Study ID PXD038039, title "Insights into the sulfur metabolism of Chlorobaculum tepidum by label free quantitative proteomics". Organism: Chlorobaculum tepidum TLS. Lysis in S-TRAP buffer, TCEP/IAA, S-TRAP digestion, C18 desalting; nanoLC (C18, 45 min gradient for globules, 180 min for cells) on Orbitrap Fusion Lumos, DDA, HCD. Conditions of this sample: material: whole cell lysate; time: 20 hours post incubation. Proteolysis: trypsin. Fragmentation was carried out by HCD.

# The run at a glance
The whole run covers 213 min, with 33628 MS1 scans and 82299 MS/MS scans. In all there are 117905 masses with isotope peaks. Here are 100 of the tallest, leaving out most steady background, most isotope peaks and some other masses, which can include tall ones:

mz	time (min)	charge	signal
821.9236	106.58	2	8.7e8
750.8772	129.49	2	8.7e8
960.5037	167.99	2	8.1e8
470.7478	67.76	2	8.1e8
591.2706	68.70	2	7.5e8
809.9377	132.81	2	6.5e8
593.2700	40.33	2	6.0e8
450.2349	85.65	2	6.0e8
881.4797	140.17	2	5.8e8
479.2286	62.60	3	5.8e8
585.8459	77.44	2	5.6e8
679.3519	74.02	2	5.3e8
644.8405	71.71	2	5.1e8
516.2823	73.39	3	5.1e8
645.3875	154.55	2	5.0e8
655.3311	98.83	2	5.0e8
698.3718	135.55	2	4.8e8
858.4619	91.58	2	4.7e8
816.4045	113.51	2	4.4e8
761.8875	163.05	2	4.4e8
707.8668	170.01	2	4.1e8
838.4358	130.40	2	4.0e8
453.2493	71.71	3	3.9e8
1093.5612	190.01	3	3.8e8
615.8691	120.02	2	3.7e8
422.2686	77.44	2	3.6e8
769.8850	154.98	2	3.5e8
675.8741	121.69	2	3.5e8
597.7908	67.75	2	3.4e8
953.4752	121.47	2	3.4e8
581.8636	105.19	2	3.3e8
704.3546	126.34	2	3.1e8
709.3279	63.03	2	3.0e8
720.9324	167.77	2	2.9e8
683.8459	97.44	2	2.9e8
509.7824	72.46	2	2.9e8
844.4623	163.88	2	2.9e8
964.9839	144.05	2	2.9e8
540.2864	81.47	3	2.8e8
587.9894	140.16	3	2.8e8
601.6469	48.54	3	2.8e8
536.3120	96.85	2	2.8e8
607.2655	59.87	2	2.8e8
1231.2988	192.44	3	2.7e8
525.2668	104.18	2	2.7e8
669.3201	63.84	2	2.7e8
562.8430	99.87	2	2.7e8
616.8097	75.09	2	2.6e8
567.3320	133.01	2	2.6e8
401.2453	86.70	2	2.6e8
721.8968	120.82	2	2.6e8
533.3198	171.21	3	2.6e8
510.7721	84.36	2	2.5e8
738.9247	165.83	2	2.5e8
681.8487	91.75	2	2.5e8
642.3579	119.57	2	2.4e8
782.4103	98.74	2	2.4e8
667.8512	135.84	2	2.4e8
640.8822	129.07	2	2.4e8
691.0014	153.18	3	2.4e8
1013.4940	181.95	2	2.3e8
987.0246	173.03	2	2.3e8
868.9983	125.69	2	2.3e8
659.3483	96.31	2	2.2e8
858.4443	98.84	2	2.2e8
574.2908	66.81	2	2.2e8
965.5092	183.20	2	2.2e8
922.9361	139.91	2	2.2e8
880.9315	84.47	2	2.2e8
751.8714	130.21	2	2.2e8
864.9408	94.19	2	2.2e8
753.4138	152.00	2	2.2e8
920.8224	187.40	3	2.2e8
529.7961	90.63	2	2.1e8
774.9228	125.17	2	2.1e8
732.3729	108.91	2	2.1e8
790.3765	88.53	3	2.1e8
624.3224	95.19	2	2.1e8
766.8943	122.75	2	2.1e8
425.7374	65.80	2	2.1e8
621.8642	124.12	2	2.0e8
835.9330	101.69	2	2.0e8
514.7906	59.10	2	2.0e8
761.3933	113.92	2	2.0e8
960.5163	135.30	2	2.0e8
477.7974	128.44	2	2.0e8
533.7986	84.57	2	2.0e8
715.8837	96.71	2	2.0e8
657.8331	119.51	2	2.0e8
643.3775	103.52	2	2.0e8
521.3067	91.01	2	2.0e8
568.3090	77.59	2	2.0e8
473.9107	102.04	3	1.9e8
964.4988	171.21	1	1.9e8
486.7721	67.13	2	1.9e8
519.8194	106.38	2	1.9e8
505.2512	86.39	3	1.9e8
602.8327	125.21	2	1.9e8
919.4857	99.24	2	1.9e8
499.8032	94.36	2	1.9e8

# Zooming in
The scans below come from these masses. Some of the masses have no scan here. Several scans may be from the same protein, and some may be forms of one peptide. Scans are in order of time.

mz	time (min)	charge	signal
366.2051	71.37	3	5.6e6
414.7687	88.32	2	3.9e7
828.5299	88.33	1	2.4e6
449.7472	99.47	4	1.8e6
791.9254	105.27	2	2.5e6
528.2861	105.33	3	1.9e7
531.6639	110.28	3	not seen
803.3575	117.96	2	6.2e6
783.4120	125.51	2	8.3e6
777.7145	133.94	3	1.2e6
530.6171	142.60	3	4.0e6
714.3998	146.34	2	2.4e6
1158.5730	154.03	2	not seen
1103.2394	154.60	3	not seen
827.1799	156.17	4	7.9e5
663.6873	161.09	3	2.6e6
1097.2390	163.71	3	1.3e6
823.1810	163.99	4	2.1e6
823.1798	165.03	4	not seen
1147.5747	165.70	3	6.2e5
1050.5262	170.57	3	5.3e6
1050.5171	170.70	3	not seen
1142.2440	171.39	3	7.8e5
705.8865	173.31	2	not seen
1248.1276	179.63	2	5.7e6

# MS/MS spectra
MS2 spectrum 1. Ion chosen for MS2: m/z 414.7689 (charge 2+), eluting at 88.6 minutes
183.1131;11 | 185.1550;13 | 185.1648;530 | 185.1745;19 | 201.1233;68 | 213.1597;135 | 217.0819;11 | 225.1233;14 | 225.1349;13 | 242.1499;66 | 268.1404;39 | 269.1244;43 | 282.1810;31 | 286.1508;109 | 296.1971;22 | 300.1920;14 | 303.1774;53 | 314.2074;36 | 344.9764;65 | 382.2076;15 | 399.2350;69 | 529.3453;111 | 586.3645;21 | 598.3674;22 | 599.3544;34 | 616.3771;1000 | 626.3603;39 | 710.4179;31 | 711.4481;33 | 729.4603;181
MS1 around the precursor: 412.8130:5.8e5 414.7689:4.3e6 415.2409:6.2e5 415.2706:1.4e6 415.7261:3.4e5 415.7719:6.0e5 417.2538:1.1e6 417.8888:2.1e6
Proposed peptide: VLSIIQR
Confidence: 99%
Close rivals: none
Source protein: Beta sliding clamp (dnaN, Q8KGG7)
Peaks accounted for: 616.38 (y5) | 185.16 (a2) | 729.46 (y6) | 213.16 (b2) | 529.35 (y4) | 286.15 (y2-NH3) | 399.24 (y3-NH3) | 201.12 (LS internal) | 242.15 (IQ internal) | 303.18 (y2) | 314.21 (LSI internal) | 599.35 (y5-NH3) | 711.45 (y6-H2O) | 282.18 (b3-H2O) | 598.37 (y5-H2O) | 296.20 (LSI-H2O internal) | 300.19 (b3) | 183.11 (LS-H2O internal)

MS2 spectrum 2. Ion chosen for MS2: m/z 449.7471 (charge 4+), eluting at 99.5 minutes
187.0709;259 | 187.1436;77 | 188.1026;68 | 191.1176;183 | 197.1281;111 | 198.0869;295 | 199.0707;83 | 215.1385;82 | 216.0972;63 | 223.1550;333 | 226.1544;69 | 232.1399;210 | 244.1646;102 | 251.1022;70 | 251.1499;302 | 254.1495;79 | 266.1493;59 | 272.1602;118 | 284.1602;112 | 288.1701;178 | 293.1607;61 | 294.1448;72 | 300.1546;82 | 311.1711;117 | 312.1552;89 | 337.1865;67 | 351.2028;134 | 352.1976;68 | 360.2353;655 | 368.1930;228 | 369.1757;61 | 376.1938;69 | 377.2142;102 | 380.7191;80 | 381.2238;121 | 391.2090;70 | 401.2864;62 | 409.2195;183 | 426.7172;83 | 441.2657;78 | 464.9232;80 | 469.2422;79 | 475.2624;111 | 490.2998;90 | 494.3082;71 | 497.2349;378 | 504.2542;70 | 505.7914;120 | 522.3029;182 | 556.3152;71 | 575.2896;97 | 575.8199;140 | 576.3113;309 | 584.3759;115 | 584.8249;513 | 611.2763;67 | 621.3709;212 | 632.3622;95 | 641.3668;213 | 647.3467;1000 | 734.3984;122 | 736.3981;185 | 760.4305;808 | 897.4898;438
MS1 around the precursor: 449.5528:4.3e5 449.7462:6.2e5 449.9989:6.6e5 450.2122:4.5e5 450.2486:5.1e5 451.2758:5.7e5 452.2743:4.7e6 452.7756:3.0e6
Proposed peptide: QSIGELGTIHIATDKGR
Confidence: 99%
Close rivals: none
Source protein: Beta sliding clamp (dnaN, Q8KGG7)
Peaks accounted for: 647.35 (y6) | 760.43 (y7) | 360.24 (y3) | 584.82 (y11^2) | 897.49 (y8) | 497.23 (b5-H2O) | 223.16 (IH-CO internal) | 576.31 (y5) | 251.15 (IH internal) | 198.09 (b2-H2O) | 187.07 (GE internal) | 368.19 (b4-H2O) | 641.37 (y12^2) | 232.14 (y2) | 409.22 (GTIH internal) | 575.82 (y11-H2O^2) | 734.40 (y14^2) | 505.79 (y9^2) | 272.16 (LGT internal) | 311.17 (b3-H2O) | 197.13 (TI-H2O internal) | 475.26 (y4) | 632.36 (y12-H2O^2) | 312.16 (b3-NH3) | 199.07 (b2-NH3) | 215.14 (TI internal) | 300.15 (IGE internal) | 380.72 (y7^2) | 254.15 (y7^3) | 187.14 (TI-CO internal) | 556.32 (y10^2) | 352.20 (TIH internal) | 188.10 (a2) | 216.10 (b2) | 369.18 (b4-NH3)

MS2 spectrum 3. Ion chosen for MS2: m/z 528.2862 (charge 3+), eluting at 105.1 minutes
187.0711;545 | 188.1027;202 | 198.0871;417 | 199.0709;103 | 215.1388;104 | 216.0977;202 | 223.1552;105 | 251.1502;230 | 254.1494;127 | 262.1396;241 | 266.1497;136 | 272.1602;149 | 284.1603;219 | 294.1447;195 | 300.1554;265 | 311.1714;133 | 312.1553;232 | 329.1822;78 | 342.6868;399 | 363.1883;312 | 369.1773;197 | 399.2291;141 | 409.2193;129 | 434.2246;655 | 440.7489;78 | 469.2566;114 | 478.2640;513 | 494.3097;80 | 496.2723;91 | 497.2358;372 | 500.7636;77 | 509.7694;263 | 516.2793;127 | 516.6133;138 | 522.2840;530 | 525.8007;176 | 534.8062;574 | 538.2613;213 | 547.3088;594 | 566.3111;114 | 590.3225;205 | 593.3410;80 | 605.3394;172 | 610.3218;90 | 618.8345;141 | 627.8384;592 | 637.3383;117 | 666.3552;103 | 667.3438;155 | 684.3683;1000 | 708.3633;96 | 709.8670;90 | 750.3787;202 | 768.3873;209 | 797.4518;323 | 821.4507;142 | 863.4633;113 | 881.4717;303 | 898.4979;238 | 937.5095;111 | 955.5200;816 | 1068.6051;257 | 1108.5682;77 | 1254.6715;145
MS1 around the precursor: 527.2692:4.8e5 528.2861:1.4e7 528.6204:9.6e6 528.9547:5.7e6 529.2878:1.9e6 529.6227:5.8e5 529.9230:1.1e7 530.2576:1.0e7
Against scan 2, the neutral mass is about 213.12 Da lighter. The peaks in common include that scan's b2. Shifted by that mass: that scan's y4 to 262.14 (y2 here), y5 to 363.19 (y3 here), y6 to 434.22 (y4 here), y7 to 547.31 (y5 here), y8 to 684.37 (y6 here).
Proposed peptide: QSIGELGTIHIATDK
Confidence: 99%
Close rivals: none
Source protein: Beta sliding clamp (dnaN, Q8KGG7)
Peaks accounted for: 684.37 (y6) | 955.52 (y9) | 434.22 (y4) | 547.31 (y5) | 627.84 (y12^2) | 534.81 (y10^2) | 187.07 (GE internal) | 522.28 (precursor-H2O^3) | 478.26 (y9^2) | 198.09 (b2-H2O) | 342.69 (y6^2) | 497.24 (b5-H2O) | 797.45 (y7) | 363.19 (y3) | 881.47 (b9-H2O) | 300.16 (IGE internal) | 509.77 (b10-H2O^2) | 1068.61 (y10) | 262.14 (y2) | 898.50 (y8) | 312.16 (b3-NH3) | 251.15 (IH internal) | 768.39 (b8-H2O) | 590.32 (y11-H2O^2) | 188.10 (a2) | 216.10 (b2) | 369.18 (b4-NH3) | 525.80 (y10-H2O^2) | 667.34 (b7-H2O) | 272.16 (LGT internal) | 1254.67 (y12) | 399.23 (y7^2) | 618.83 (y12-H2O^2) | 311.17 (b3-H2O) | 409.22 (GTIH internal) | 254.15 (LGT-H2O internal) | 469.26 (y9-H2O^2) | 566.31 (b11-H2O^2) | 937.51 (y9-H2O) | 223.16 (IH-CO internal) | 215.14 (TI internal) | 199.07 (b2-NH3) | 666.36 (y6-H2O) | 610.32 (b6-H2O) | 709.87 (b14-H2O^2) | 440.75 (y8-H2O^2) | 329.18 (b3)

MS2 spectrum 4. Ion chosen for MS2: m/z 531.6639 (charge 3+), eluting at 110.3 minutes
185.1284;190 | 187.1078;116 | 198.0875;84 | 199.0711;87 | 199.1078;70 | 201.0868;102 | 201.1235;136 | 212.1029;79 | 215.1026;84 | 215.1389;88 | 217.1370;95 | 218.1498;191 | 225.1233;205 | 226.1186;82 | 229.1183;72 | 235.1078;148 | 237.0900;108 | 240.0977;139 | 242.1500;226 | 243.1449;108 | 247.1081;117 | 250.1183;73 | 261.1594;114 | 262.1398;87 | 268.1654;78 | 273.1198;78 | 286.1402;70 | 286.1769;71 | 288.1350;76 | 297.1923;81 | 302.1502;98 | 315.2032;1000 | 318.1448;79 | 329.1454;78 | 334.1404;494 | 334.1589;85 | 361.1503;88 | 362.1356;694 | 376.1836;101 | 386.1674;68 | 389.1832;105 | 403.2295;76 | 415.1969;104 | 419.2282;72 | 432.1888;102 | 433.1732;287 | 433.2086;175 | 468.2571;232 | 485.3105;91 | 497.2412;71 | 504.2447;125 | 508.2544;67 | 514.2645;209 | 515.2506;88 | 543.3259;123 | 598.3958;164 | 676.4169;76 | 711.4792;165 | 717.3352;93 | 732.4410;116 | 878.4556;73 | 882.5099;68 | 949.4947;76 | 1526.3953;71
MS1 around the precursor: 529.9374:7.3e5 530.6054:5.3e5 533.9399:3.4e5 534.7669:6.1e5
Proposed peptide: LQEAVNKVILAVPAK
Confidence: 90%
Close rivals: none
Source protein: Beta sliding clamp (dnaN, Q8KGG7)
Peaks accounted for: 315.20 (y3) | 242.15 (b2) | 225.12 (b2-NH3) | 218.15 (y2) | 711.48 (y7) | 598.40 (y6) | 201.12 (y2-NH3) | 485.31 (y5) | 297.19 (y3-H2O) | 268.17 (AVP internal) | 329.15 (QEA internal) | 676.42 (y13^2) | 882.51 (b8)

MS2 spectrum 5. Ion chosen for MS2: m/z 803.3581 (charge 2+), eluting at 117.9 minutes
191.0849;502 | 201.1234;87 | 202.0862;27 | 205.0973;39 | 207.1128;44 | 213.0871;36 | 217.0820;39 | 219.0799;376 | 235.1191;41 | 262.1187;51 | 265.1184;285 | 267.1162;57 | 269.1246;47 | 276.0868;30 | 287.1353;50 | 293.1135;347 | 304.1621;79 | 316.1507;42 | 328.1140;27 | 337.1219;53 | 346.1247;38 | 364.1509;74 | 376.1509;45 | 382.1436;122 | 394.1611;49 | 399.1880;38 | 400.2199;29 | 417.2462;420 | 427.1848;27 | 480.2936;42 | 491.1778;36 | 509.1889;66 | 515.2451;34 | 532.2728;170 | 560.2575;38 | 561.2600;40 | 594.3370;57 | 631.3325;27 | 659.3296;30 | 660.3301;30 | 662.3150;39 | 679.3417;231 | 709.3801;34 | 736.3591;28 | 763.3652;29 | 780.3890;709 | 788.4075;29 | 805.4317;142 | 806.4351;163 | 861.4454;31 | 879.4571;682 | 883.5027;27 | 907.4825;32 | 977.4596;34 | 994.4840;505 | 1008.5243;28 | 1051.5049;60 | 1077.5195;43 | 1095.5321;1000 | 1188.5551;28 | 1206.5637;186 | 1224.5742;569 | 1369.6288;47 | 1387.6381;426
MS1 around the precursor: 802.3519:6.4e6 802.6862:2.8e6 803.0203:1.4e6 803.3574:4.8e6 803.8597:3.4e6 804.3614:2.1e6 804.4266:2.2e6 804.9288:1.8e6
Proposed peptide: SMYETDVTFDIER
Confidence: 99%
Close rivals: none
Source protein: Beta sliding clamp (dnaN, Q8KGG7)
Peaks accounted for: 1095.53 (y9) | 780.39 (y6) | 879.46 (y7) | 1224.57 (y10) | 994.48 (y8) | 191.08 (a2) | 1387.64 (y11) | 417.25 (y3) | 219.08 (b2) | 293.11 (YE internal) | 265.12 (YE-CO internal) | 679.34 (y5) | 1206.56 (y10-H2O) | 532.27 (y4) | 382.14 (b3) | 201.12 (VT internal) | 304.16 (y2) | 364.15 (TFD internal) | 509.19 (YETD internal) | 287.14 (y2-NH3) | 394.16 (YET internal) | 1369.63 (y11-H2O) | 376.15 (YET-H2O internal) | 1077.52 (y9-H2O) | 316.15 (TDV internal) | 662.32 (y5-NH3) | 217.08 (TD internal) | 346.12 (ETD internal) | 515.25 (y4-NH3) | 977.46 (y8-NH3) | 861.45 (y7-H2O) | 763.37 (y6-NH3) | 400.22 (y3-NH3) | 328.11 (ETD-H2O internal)

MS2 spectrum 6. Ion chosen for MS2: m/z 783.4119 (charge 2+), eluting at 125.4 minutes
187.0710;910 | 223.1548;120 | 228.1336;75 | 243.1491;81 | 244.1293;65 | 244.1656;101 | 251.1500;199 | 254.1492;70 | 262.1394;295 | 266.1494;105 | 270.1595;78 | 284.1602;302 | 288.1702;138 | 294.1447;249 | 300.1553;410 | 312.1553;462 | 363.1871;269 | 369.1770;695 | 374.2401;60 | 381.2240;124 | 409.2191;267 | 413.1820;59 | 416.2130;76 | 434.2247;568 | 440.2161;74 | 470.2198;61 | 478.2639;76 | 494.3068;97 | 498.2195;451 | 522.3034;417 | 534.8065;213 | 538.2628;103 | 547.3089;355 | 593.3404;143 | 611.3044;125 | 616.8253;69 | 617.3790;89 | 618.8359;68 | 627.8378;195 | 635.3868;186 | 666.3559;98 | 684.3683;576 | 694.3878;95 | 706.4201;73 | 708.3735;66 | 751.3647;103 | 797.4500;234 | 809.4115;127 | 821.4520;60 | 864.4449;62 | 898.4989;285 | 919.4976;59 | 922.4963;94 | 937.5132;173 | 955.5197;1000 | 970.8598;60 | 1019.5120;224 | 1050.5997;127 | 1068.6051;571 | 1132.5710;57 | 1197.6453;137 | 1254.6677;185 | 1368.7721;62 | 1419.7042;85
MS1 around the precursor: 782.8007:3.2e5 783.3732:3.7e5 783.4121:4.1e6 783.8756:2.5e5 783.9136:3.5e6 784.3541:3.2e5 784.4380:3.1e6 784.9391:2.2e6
Compared with scan 3, the neutral mass is about 17.03 Da lighter. Recurring here: scan 3's y7, y8, y9, y9^2, y10, y10^2, y12 and y12^2. Moved by the same mass: that scan's b3 to 312.16.
Proposed peptide: (-17.03)-QSIGELGTIHIATDK
Confidence: 99%
Close rivals: none
Source protein: Beta sliding clamp (dnaN, Q8KGG7)
Peaks accounted for: 955.52 (y9) | 187.07 (GE internal) | 369.18 (b4) | 684.37 (y6) | 1068.61 (y10) | 434.22 (y4) | 312.16 (b3) | 498.22 (b5) | 300.16 (IGE internal) | 547.31 (y5) | 284.16 (a3) | 262.14 (y2) | 898.50 (y8) | 363.19 (y3) | 409.22 (GTIH internal) | 294.14 (b3-H2O) | 797.45 (y7) | 1019.51 (b10) | 534.81 (y10^2) | 251.15 (IH internal) | 627.84 (y12^2) | 1254.67 (y12) | 937.51 (y9-H2O) | 1197.65 (y11) | 1050.60 (y10-H2O) | 611.30 (b6) | 223.15 (IH-CO internal) | 751.36 (b8-H2O) | 666.36 (y6-H2O) | 1419.70 (b14) | 416.21 (y4-H2O) | 478.26 (y9^2) | 618.84 (y12-H2O^2) | 244.13 (y2-H2O) | 864.44 (b9-H2O)

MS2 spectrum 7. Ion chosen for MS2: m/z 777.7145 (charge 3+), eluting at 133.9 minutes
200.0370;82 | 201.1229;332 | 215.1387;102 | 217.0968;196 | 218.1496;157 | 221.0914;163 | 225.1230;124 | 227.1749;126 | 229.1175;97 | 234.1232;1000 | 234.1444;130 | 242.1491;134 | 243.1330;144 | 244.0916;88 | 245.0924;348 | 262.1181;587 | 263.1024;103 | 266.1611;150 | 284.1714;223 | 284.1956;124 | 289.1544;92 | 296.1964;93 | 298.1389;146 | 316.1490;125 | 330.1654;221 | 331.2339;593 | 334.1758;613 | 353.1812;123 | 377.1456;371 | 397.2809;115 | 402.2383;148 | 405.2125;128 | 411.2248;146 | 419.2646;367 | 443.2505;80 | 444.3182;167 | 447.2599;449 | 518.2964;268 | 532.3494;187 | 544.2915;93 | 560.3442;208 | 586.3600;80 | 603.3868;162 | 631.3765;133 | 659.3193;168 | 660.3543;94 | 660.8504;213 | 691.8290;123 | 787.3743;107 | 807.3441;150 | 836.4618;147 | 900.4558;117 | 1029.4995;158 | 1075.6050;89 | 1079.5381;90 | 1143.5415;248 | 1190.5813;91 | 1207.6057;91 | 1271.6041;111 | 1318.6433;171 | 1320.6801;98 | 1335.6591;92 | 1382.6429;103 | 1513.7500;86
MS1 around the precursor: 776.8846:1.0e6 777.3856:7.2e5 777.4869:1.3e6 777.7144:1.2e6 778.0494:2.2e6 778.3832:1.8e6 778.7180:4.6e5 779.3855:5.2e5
Proposed peptide: NFDLSIELQQNELQDM(+15.99)IHK
Confidence: 99%
Close rivals: none
Source protein: Beta sliding clamp (dnaN, Q8KGG7)
Peaks accounted for: 234.12 (a2) | 262.12 (b2) | 377.15 (b3) | 245.09 (b2-NH3) | 1143.54 (y9) | 284.17 (y2) | 330.17 (y5^2) | 659.32 (y5) | 1029.50 (y8) | 266.16 (y2-H2O) | 836.46 (y7-CH4SO) | 298.14 (DLS-H2O internal) | 316.15 (DLS internal) | 691.83 (y11-NH3^2) | 900.46 (y7) | 1271.60 (y10) | 787.37 (y6) | 1382.64 (y11-NH3) | 544.29 (y4) | 1335.66 (y11-CH4SO) | 1207.61 (y10-CH4SO) | 443.25 (LSIE internal)

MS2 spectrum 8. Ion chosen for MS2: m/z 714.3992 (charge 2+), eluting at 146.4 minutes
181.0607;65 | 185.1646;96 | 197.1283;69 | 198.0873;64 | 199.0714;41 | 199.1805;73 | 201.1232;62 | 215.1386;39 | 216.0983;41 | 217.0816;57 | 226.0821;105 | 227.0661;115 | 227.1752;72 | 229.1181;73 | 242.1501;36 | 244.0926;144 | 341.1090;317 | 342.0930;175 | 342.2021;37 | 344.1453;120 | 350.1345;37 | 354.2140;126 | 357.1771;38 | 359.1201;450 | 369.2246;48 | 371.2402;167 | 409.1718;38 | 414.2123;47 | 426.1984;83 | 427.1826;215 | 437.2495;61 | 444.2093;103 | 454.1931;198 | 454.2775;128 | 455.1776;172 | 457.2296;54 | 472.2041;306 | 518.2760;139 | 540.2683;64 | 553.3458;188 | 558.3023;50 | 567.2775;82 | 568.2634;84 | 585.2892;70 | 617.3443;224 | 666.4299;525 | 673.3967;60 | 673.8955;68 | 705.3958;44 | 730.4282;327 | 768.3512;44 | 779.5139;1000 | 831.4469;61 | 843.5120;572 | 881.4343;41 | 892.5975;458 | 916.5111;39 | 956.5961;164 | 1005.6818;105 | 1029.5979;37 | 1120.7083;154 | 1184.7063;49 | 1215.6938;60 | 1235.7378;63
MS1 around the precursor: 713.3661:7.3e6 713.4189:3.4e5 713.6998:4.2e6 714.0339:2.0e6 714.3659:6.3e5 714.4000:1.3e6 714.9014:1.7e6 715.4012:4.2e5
Proposed peptide: QDDLIILVM(+15.99)PVR
Confidence: 99%
Close rivals: none
Source protein: Beta sliding clamp (dnaN, Q8KGG7)
Peaks accounted for: 779.51 (y7-CH4SO) | 843.51 (y7) | 666.43 (y6-CH4SO) | 892.60 (y8-CH4SO) | 359.12 (b3) | 730.43 (y6) | 341.11 (b3-H2O) | 472.20 (b4) | 617.34 (y5) | 454.19 (b4-H2O) | 553.35 (y5-CH4SO) | 342.09 (b3-NH3) | 455.18 (b4-NH3) | 371.24 (y3) | 956.60 (y8) | 1120.71 (y10-CH4SO) | 244.09 (b2) | 518.28 (y4) | 454.28 (y4-CH4SO) | 354.21 (y3-NH3) | 344.15 (DDL internal) | 227.07 (b2-NH3) | 226.08 (b2-H2O) | 1005.68 (y9-CH4SO) | 444.21 (a4) | 568.26 (b5-NH3) | 567.28 (b5-H2O) | 199.18 (LI-CO internal) | 229.12 (DL internal) | 227.18 (LI internal) | 585.29 (b5) | 197.13 (PV internal) | 1235.74 (y11-CH4SO) | 201.12 (DL-CO internal) | 457.23 (DDLI internal) | 1184.71 (y10) | 705.40 (precursor-H2O^2) | 216.10 (a2) | 342.20 (DLI internal)

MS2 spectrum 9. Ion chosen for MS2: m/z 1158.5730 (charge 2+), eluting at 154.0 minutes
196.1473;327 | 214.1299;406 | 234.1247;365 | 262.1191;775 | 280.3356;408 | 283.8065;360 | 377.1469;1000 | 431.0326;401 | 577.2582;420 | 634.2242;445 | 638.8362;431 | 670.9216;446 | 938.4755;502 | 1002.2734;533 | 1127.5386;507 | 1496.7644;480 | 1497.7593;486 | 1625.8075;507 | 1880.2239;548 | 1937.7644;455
Proposed peptide: NFDLSIELQQNELQDMIHK as its M+1 isotope
Confidence: 90%
Close rivals: none
Source protein: Beta sliding clamp (dnaN, Q8KGG7)
Peaks accounted for: 377.15 (b3) | 262.12 (b2) | 1127.54 (y9) | 1625.81 (y13) | 1497.76 (y12+i) | 1496.76 (y12) | 577.26 (b5) | 234.12 (a2)

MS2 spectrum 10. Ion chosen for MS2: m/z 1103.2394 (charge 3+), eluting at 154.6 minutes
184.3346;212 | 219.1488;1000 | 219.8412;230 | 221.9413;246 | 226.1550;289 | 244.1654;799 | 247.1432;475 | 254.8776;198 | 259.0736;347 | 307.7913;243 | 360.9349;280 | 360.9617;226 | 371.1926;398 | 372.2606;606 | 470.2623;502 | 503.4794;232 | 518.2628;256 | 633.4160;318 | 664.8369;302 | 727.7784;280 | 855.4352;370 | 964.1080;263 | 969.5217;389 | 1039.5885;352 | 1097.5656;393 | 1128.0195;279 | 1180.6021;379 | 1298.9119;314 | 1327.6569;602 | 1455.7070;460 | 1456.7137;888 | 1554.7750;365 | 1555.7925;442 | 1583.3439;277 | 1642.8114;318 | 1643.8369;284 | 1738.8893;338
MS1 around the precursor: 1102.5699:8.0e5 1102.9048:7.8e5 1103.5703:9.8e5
Proposed peptide: FVEAALSHIETEQVSIEM(+15.99)SSPTTAVLFKPK as its M+2 isotope
Confidence: 90%
Close rivals: none
Source protein: Beta sliding clamp (dnaN, Q8KGG7)
Peaks accounted for: 219.15 (a2) | 1456.71 (b13+i) | 244.17 (y2) | 372.26 (y3) | 1327.66 (b12) | 470.26 (PTTAV internal) | 247.14 (b2) | 1455.71 (b13) | 371.19 (VEAA internal) | 1097.57 (b10) | 1180.60 (b11-H2O) | 855.44 (b8) | 1554.78 (b14) | 226.16 (y2-H2O) | 518.26 (b5)

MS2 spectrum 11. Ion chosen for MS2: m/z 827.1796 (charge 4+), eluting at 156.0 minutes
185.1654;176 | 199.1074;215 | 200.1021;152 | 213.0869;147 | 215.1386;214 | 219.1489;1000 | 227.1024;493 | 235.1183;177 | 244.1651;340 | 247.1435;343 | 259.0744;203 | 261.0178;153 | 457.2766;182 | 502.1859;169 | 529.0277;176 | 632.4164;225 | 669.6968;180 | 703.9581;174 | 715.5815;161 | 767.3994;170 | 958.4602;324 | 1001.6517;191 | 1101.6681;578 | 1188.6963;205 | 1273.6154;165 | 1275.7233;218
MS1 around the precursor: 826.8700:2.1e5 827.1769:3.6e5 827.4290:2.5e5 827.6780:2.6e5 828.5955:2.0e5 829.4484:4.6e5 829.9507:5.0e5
Proposed peptide: FVEAALSHIETEQVSIEM(+15.99)SSPTTAVLFKPK
Confidence: 60%
Close rivals: none of these, 40%
Source protein: Beta sliding clamp (dnaN, Q8KGG7), if the peptide is right
Peaks accounted for: 219.15 (a2) | 1101.67 (y10) | 247.14 (b2) | 244.17 (y2) | 632.42 (y5) | 1275.72 (y12) | 199.11 (PT internal) | 1188.70 (y11) | 767.40 (y14-H2O^2)

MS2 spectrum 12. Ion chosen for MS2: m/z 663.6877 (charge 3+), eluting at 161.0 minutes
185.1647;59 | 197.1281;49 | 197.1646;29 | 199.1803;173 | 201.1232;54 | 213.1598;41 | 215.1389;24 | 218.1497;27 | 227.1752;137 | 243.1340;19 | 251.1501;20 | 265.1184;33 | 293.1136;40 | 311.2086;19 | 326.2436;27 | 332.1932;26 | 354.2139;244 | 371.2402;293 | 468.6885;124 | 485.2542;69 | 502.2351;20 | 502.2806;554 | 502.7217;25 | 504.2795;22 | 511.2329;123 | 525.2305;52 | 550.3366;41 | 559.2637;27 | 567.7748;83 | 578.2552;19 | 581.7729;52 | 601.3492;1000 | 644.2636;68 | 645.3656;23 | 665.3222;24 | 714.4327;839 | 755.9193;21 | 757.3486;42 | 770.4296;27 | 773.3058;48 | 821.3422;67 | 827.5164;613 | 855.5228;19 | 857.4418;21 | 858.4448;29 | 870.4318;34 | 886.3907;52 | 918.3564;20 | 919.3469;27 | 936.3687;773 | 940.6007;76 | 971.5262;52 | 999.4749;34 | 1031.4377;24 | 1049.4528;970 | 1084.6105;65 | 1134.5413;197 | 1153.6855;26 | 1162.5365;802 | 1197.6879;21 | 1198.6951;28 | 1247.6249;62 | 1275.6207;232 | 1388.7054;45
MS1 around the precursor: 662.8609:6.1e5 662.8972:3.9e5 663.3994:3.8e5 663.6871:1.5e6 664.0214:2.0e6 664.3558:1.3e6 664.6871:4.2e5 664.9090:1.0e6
Proposed peptide: YEERQDDLIILVMPVR
Confidence: 99%
Close rivals: none
Source protein: Beta sliding clamp (dnaN, Q8KGG7)
Peaks accounted for: 601.35 (y5) | 1049.45 (b8) | 714.43 (y6) | 1162.54 (b9) | 936.37 (b7) | 827.52 (y7) | 502.28 (y4) | 371.24 (y3) | 354.21 (y3-NH3) | 1275.62 (b10) | 1134.54 (a9) | 199.18 (LI-CO internal) | 227.18 (LI internal) | 468.69 (b7^2) | 940.60 (y8) | 485.25 (y4-NH3) | 821.34 (b6) | 1247.62 (a10) | 185.16 (LV-CO internal) | 581.77 (b9^2) | 525.23 (b8^2) | 197.13 (PV internal) | 1388.71 (b11) | 213.16 (LV internal) | 293.11 (b2) | 265.12 (a2) | 858.44 (b14^2) | 919.35 (b7-NH3) | 326.24 (ILV internal) | 1031.44 (b8-H2O) | 918.36 (b7-H2O) | 578.26 (b4) | 243.13 (y4-NH3^2)

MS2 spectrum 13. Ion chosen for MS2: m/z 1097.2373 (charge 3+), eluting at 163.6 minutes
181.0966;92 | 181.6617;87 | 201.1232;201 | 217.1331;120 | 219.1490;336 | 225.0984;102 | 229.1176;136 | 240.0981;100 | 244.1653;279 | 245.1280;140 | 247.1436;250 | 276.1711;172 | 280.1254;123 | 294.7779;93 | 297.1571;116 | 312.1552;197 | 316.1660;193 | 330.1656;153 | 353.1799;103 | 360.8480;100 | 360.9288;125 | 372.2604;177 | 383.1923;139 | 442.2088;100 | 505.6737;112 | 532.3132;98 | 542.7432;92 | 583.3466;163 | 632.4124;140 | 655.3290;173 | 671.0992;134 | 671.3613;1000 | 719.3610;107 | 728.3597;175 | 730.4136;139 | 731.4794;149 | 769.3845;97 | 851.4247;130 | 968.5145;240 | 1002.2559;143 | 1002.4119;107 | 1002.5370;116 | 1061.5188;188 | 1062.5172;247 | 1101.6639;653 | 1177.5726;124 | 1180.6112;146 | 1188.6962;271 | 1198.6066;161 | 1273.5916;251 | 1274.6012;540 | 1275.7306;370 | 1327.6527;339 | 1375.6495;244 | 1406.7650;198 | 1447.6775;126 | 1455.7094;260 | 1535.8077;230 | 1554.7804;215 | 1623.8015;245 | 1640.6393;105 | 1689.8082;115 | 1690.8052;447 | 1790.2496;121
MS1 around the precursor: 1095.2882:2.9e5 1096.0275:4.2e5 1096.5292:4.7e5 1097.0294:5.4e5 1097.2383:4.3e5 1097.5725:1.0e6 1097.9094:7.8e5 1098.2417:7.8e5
Proposed peptide: FVEAALSHIETEQVSIEMSSPTTAVLFKPK
Confidence: 99%
Close rivals: none
Source protein: Beta sliding clamp (dnaN, Q8KGG7)
Peaks accounted for: 1101.66 (y10) | 1275.73 (y12) | 1327.65 (b12) | 219.15 (a2) | 244.17 (y2) | 1188.70 (y11) | 1455.71 (b13) | 247.14 (b2) | 1623.80 (b15-H2O) | 968.51 (b9) | 1535.81 (y14) | 1554.78 (b14) | 201.12 (LS internal) | 1406.77 (y13) | 372.26 (y3) | 728.36 (b13^2) | 655.33 (b12-H2O^2) | 276.17 (FK internal) | 583.35 (PTTAVL internal) | 1198.61 (b11) | 731.48 (y6) | 632.41 (y5) | 225.10 (SH internal) | 769.38 (b14-NH3^2)
Another precursor seems to contribute: DLTATPFATPDGFADPAAAWR (2+), giving 229.12 (b2) | 330.17 (b3) | 671.36 (y6) | 1061.52 (y10) | 1273.59 (y12) | 1689.81 (y16)

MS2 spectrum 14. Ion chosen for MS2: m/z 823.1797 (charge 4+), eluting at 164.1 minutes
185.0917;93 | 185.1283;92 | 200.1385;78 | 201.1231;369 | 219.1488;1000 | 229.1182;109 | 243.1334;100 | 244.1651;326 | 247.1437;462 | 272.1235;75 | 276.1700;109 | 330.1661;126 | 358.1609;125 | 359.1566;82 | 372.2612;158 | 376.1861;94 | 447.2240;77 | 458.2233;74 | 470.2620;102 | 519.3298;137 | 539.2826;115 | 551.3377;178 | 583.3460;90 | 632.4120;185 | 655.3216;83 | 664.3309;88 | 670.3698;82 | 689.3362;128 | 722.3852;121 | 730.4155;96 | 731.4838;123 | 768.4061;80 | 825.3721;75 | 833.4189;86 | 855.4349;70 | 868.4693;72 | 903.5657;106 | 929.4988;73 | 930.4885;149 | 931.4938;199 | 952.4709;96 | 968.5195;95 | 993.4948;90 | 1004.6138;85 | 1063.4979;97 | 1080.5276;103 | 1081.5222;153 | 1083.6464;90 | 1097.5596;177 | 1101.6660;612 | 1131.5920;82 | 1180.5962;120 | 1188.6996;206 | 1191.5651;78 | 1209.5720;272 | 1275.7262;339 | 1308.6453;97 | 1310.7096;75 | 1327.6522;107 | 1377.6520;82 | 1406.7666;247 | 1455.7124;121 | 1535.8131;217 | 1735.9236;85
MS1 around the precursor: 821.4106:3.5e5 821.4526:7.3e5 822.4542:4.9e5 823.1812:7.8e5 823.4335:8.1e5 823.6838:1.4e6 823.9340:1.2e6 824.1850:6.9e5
Same neutral mass as scan 13, in a different charge state. The peaks in common include scan 13's y3, y5, y6, y10, y11, y12, y13 and y14.
Proposed peptide: FVEAALSHIETEQVSIEMSSPTTAVLFKPK
Confidence: 99%
Close rivals: none
Source protein: Beta sliding clamp (dnaN, Q8KGG7)
Peaks accounted for: 219.15 (a2) | 1101.67 (y10) | 247.14 (b2) | 201.12 (LS internal) | 1275.73 (y12) | 244.17 (y2) | 1406.77 (y13) | 1535.81 (y14) | 1188.70 (y11) | 632.41 (y5) | 551.34 (y10^2) | 1097.56 (b10) | 372.26 (y3) | 519.33 (y4) | 330.17 (SIE internal) | 731.48 (y6) | 1455.71 (b13) | 1180.60 (b11-H2O) | 276.17 (FK internal) | 229.12 (VE internal) | 1327.65 (b12) | 903.57 (y8) | 470.26 (PTTAV internal) | 243.13 (IE internal) | 968.52 (b9) | 376.19 (b3) | 185.09 (SP internal) | 185.13 (AL internal) | 1083.65 (y10-H2O) | 583.35 (PTTAVL internal) | 664.33 (b12^2) | 1004.61 (y9) | 1735.92 (y16) | 655.32 (b12-H2O^2) | 359.16 (TEQ internal) | 768.41 (y14^2) | 447.22 (b4) | 272.12 (EAA internal) | 458.22 (TEQV internal) | 868.47 (y16^2) | 855.43 (b8)

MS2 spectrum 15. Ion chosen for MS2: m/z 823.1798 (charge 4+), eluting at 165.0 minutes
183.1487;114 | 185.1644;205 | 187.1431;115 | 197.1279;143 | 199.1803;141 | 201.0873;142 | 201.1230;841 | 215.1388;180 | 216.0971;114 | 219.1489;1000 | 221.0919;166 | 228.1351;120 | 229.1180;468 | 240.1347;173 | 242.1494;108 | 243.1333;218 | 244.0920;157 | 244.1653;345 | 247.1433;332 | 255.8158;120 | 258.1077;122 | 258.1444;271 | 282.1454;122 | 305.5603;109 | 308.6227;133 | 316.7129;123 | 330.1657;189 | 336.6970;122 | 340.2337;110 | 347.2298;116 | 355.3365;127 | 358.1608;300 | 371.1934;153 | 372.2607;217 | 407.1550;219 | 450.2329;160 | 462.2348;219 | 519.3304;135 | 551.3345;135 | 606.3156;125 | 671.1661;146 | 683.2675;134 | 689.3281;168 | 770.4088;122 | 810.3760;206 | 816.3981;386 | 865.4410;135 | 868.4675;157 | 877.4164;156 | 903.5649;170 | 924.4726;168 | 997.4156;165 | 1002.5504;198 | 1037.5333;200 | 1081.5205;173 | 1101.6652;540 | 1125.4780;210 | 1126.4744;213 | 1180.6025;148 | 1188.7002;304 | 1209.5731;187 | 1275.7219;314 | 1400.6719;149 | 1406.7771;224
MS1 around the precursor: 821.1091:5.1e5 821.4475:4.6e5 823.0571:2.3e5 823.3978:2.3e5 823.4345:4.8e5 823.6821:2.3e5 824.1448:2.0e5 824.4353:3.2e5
Same neutral mass as scan 13, in a different charge state. Recurring here: scan 13's b2, y2, y3, y10, y11, y12 and y13.
Proposed peptide: FVEAALSHIETEQVSIEMSSPTTAVLFKPK
Confidence: 90%
Close rivals: none
Source protein: Beta sliding clamp (dnaN, Q8KGG7)
Peaks accounted for: 219.15 (a2) | 1101.67 (y10) | 244.17 (y2) | 247.14 (b2) | 1275.72 (y12) | 1188.70 (y11) | 1406.78 (y13) | 372.26 (y3) | 1037.53 (y19-H2O^2) | 330.17 (SIE internal) | 903.56 (y8) | 868.47 (y16^2) | 371.19 (VEAA internal) | 1180.60 (b11-H2O) | 551.33 (y10^2) | 519.33 (y4) | 316.71 (y5^2)

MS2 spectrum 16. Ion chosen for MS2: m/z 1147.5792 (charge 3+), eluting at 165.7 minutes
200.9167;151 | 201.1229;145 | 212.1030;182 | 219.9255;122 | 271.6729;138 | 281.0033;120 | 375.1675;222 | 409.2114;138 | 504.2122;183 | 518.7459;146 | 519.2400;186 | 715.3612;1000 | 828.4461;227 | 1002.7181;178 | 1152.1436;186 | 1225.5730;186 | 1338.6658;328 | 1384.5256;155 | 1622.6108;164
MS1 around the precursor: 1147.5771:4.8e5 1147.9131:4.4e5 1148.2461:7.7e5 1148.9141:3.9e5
Proposed peptide: FKTATM(+15.99)ELESALIVEPYPNYEAVIPVENEK
Confidence: 60%
Close rivals: none of these, 40%
Source protein: Beta sliding clamp (dnaN, Q8KGG7), if the peptide is right
Peaks accounted for: 715.36 (y6) | 1338.67 (b12) | 828.45 (y7) | 375.17 (YPN internal) | 519.24 (y4) | 1225.57 (b11) | 504.21 (PNYE internal) | 212.10 (PN internal)

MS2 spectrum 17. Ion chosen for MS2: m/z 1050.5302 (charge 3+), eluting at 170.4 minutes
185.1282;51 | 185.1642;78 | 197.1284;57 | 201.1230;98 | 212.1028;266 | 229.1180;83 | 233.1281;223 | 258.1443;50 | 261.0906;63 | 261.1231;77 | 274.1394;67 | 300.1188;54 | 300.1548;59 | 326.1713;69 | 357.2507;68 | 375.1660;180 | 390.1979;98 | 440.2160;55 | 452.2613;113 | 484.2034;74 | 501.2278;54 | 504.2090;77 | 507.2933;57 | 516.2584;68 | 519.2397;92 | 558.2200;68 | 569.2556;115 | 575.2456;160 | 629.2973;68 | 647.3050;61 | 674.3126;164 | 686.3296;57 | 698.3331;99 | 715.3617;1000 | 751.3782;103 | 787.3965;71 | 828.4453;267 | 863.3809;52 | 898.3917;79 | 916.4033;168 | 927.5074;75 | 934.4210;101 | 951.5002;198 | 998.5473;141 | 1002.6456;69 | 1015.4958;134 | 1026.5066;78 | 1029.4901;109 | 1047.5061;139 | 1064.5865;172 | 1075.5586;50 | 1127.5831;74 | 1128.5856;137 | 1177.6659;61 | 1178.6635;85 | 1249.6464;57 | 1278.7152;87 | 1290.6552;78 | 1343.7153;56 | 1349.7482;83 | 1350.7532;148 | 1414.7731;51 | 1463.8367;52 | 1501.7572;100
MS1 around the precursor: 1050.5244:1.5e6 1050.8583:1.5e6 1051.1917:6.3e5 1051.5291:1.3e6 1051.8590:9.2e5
Proposed peptide: TATMELESALIVEPYPNYEAVIPVENEK
Confidence: 90%
Close rivals: none
Source protein: Beta sliding clamp (dnaN, Q8KGG7)
Peaks accounted for: 715.36 (y6) | 828.45 (y7) | 212.10 (PN internal) | 233.13 (PY-CO internal) | 375.17 (YPN internal) | 916.40 (b9-H2O) | 674.31 (PNYEAV internal) | 575.25 (PNYEA internal) | 998.55 (y9) | 1047.51 (b10) | 569.26 (PVENE internal) | 1029.49 (b10-H2O) | 751.38 (y13^2) | 934.42 (b9) | 1501.76 (y13) | 698.33 (y6-NH3) | 201.12 (VE-CO internal) | 390.20 (y3) | 519.24 (y4) | 229.12 (VE internal) | 1290.66 (y11) | 504.21 (PNYE internal) | 261.12 (PY internal) | 927.51 (y8) | 1127.58 (y10) | 326.17 (VEP internal) | 629.30 (b6-H2O) | 274.14 (b3) | 261.09 (ME internal) | 647.31 (b6) | 300.15 (EAV internal) | 197.13 (PV internal) | 440.22 (PVEN internal) | 501.23 (y4-H2O) | 863.38 (b8) | 185.13 (AL internal) | 258.14 (y2-H2O)

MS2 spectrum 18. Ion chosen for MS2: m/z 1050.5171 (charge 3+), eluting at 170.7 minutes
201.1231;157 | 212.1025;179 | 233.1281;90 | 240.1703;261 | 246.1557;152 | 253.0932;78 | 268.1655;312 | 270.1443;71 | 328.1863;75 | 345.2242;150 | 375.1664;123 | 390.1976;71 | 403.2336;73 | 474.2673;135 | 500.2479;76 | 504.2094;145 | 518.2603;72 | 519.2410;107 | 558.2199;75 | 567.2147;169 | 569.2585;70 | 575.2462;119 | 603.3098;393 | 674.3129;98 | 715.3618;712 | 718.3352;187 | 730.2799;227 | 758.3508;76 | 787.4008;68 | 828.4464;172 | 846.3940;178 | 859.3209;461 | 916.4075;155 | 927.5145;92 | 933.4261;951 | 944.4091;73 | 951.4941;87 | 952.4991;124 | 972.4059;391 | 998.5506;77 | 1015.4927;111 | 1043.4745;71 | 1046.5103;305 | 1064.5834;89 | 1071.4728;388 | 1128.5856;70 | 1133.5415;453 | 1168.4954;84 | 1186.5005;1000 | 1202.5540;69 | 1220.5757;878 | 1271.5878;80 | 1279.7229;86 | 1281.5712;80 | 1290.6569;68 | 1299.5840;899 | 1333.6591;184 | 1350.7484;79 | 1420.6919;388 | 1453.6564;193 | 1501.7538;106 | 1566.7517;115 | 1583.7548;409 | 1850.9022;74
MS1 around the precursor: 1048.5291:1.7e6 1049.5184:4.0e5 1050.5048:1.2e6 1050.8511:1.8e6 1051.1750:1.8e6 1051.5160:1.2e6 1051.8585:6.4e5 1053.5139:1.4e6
Same precursor as scan 17 and at about the same time. Shared peaks include that scan's y3, y4, y6, y7, y8, y9, y11 and y13.
Proposed peptide: TATMELESALIVEPYPNYEAVIPVENEK
Confidence: 90%
Close rivals: none
Source protein: Beta sliding clamp (dnaN, Q8KGG7)
Peaks accounted for: 715.36 (y6) | 828.45 (y7) | 916.41 (b9-H2O) | 519.24 (y4) | 1501.75 (y13) | 927.51 (y8) | 998.55 (y9) | 390.20 (y3) | 1290.66 (y11)
Another precursor seems to contribute: HDGQEYELVDLPGIYSLSSLSQDEEVAR (3+), giving 246.16 (y2) | 253.09 (b2) | 345.22 (y3) | 474.27 (y4) | 567.21 (b5) | 603.31 (y5) | 718.34 (y6) | 730.28 (b6) | 846.39 (y7) | 859.32 (b7) | 933.43 (y8) | 972.41 (b8) | 1046.51 (y9) | 1071.47 (b9) | 1133.54 (y10) | 1186.50 (b10) | 1220.58 (y11) | 1299.58 (b11) | 1333.66 (y12) | 1420.69 (y13) | 1453.66 (b13) | 1566.75 (b14) | 1583.75 (y14) | 1850.90 (y17)

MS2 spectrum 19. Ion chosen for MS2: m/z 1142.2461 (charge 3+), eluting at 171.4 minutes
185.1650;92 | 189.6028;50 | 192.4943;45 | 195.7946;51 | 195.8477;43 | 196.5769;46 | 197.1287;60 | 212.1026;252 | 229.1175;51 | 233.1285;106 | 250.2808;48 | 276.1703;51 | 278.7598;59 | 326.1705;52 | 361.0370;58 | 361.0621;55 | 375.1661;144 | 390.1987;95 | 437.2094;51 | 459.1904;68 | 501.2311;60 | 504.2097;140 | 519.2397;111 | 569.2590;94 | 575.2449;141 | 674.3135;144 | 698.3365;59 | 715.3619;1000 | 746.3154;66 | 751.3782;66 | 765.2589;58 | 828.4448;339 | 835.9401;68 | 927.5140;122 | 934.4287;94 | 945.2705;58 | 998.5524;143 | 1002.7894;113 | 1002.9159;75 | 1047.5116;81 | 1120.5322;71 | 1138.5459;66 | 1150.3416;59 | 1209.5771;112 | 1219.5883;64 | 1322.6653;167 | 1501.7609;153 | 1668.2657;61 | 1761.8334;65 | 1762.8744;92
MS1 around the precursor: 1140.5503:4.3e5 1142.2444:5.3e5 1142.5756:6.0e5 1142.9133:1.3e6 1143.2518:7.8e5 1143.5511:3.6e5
Against scan 17, this peptide measures about 275.15 Da heavier. The peaks in common include scan 17's y3, y4, y6, y7, y8, y9, y13 and y13^2. Moved by the same mass: that scan's b8 to 1138.55 (b10 here), b9 to 1209.58 (b11 here), b10 to 1322.67 (b12 here).
Proposed peptide: FKTATMELESALIVEPYPNYEAVIPVENEK
Confidence: 90%
Close rivals: none
Source protein: Beta sliding clamp (dnaN, Q8KGG7)
Peaks accounted for: 715.36 (y6) | 828.44 (y7) | 212.10 (PN internal) | 1322.67 (b12) | 1501.76 (y13) | 674.31 (PNYEAV internal) | 375.17 (YPN internal) | 998.55 (y9) | 575.24 (PNYEA internal) | 504.21 (PNYE internal) | 927.51 (y8) | 1209.58 (b11) | 519.24 (y4) | 390.20 (y3) | 569.26 (PVENE internal) | 1120.53 (b10-H2O) | 751.38 (y13^2) | 1138.55 (b10) | 501.23 (y4-H2O) | 197.13 (PV internal) | 698.34 (y6-NH3) | 326.17 (VEP internal) | 229.12 (VE internal) | 276.17 (b2)

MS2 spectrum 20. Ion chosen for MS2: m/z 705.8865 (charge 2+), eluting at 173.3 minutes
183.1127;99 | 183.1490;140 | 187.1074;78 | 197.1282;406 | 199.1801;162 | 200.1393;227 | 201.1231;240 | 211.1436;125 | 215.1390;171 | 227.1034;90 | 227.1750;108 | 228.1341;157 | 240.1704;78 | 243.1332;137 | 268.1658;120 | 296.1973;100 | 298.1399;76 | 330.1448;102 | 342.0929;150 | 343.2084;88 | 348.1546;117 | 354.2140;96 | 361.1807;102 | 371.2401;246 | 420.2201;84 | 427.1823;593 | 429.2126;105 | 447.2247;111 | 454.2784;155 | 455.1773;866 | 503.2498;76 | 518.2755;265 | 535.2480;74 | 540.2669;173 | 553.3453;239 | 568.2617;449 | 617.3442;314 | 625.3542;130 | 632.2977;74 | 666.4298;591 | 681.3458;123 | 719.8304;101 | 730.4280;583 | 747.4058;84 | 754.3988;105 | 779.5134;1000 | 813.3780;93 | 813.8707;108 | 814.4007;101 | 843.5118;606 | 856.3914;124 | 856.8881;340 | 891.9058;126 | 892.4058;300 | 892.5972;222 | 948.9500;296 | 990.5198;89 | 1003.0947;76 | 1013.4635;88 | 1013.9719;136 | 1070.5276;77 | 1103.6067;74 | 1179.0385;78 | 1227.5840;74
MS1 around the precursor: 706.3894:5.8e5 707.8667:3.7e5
Relative to scan 8, this peptide measures about 17.03 Da lighter. Shared peaks include that scan's y3, y4, y5, y6 and y7. Shifted by that mass: scan 8's b3 to 342.09, b4 to 455.18, b5 to 568.26.
Proposed peptide: (-17.03)-QDDLIILVM(+15.99)PVR
Confidence: 99%
Close rivals: none
Source protein: Beta sliding clamp (dnaN, Q8KGG7)
Peaks accounted for: 779.51 (y7-CH4SO) | 455.18 (b4) | 843.51 (y7) | 427.18 (a4) | 666.43 (y6-CH4SO) | 730.43 (y6) | 568.26 (b5) | 617.34 (y5) | 518.28 (y4) | 371.24 (y3) | 553.35 (y5-CH4SO) | 892.60 (y8-CH4SO) | 540.27 (a5) | 454.28 (y4-CH4SO) | 342.09 (b3) | 681.35 (b6) | 354.21 (y3-NH3)

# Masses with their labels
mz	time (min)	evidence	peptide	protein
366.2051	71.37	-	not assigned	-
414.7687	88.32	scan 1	VLSIIQR	dnaN
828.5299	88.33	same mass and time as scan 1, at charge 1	VLSIIQR	dnaN
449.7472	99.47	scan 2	QSIGELGTIHIATDKGR	dnaN
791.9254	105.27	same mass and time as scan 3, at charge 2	QSIGELGTIHIATDK	dnaN
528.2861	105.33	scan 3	QSIGELGTIHIATDK	dnaN
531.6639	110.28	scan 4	LQEAVNKVILAVPAK	dnaN
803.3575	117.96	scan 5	SMYETDVTFDIER	dnaN
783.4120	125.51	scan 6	(-17.03)-QSIGELGTIHIATDK	dnaN
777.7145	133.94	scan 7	NFDLSIELQQNELQDM(+15.99)IHK	dnaN
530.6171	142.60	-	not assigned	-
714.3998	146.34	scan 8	QDDLIILVM(+15.99)PVR	dnaN
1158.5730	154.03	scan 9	NFDLSIELQQNELQDMIHK as its M+1 isotope	dnaN
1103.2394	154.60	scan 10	FVEAALSHIETEQVSIEM(+15.99)SSPTTAVLFKPK as its M+2 isotope	dnaN
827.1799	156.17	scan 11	FVEAALSHIETEQVSIEM(+15.99)SSPTTAVLFKPK (uncertain)	dnaN, if the peptide is right
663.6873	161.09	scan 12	YEERQDDLIILVMPVR	dnaN
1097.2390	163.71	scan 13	FVEAALSHIETEQVSIEMSSPTTAVLFKPK	dnaN
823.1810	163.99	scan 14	FVEAALSHIETEQVSIEMSSPTTAVLFKPK	dnaN
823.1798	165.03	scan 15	FVEAALSHIETEQVSIEMSSPTTAVLFKPK	dnaN
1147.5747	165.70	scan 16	FKTATM(+15.99)ELESALIVEPYPNYEAVIPVENEK (uncertain)	dnaN, if the peptide is right
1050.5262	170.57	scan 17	TATMELESALIVEPYPNYEAVIPVENEK	dnaN
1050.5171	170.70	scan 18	TATMELESALIVEPYPNYEAVIPVENEK	dnaN
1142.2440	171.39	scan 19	FKTATMELESALIVEPYPNYEAVIPVENEK	dnaN
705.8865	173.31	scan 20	(-17.03)-QDDLIILVM(+15.99)PVR	dnaN
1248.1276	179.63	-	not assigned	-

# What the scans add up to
- Scans 1, 2, 3, 4, 5, 6, 7, 8, 9, 10, 12, 13, 14, 15, 17, 18, 19 and 20: 11 peptides of Beta sliding clamp (dnaN, Q8KGG7). These scans cover residues 10-24, 80-109, 126-144, 203-209, 229-258 and 326-371 of its 374 residues. Scans 11 and 16 may belong here too.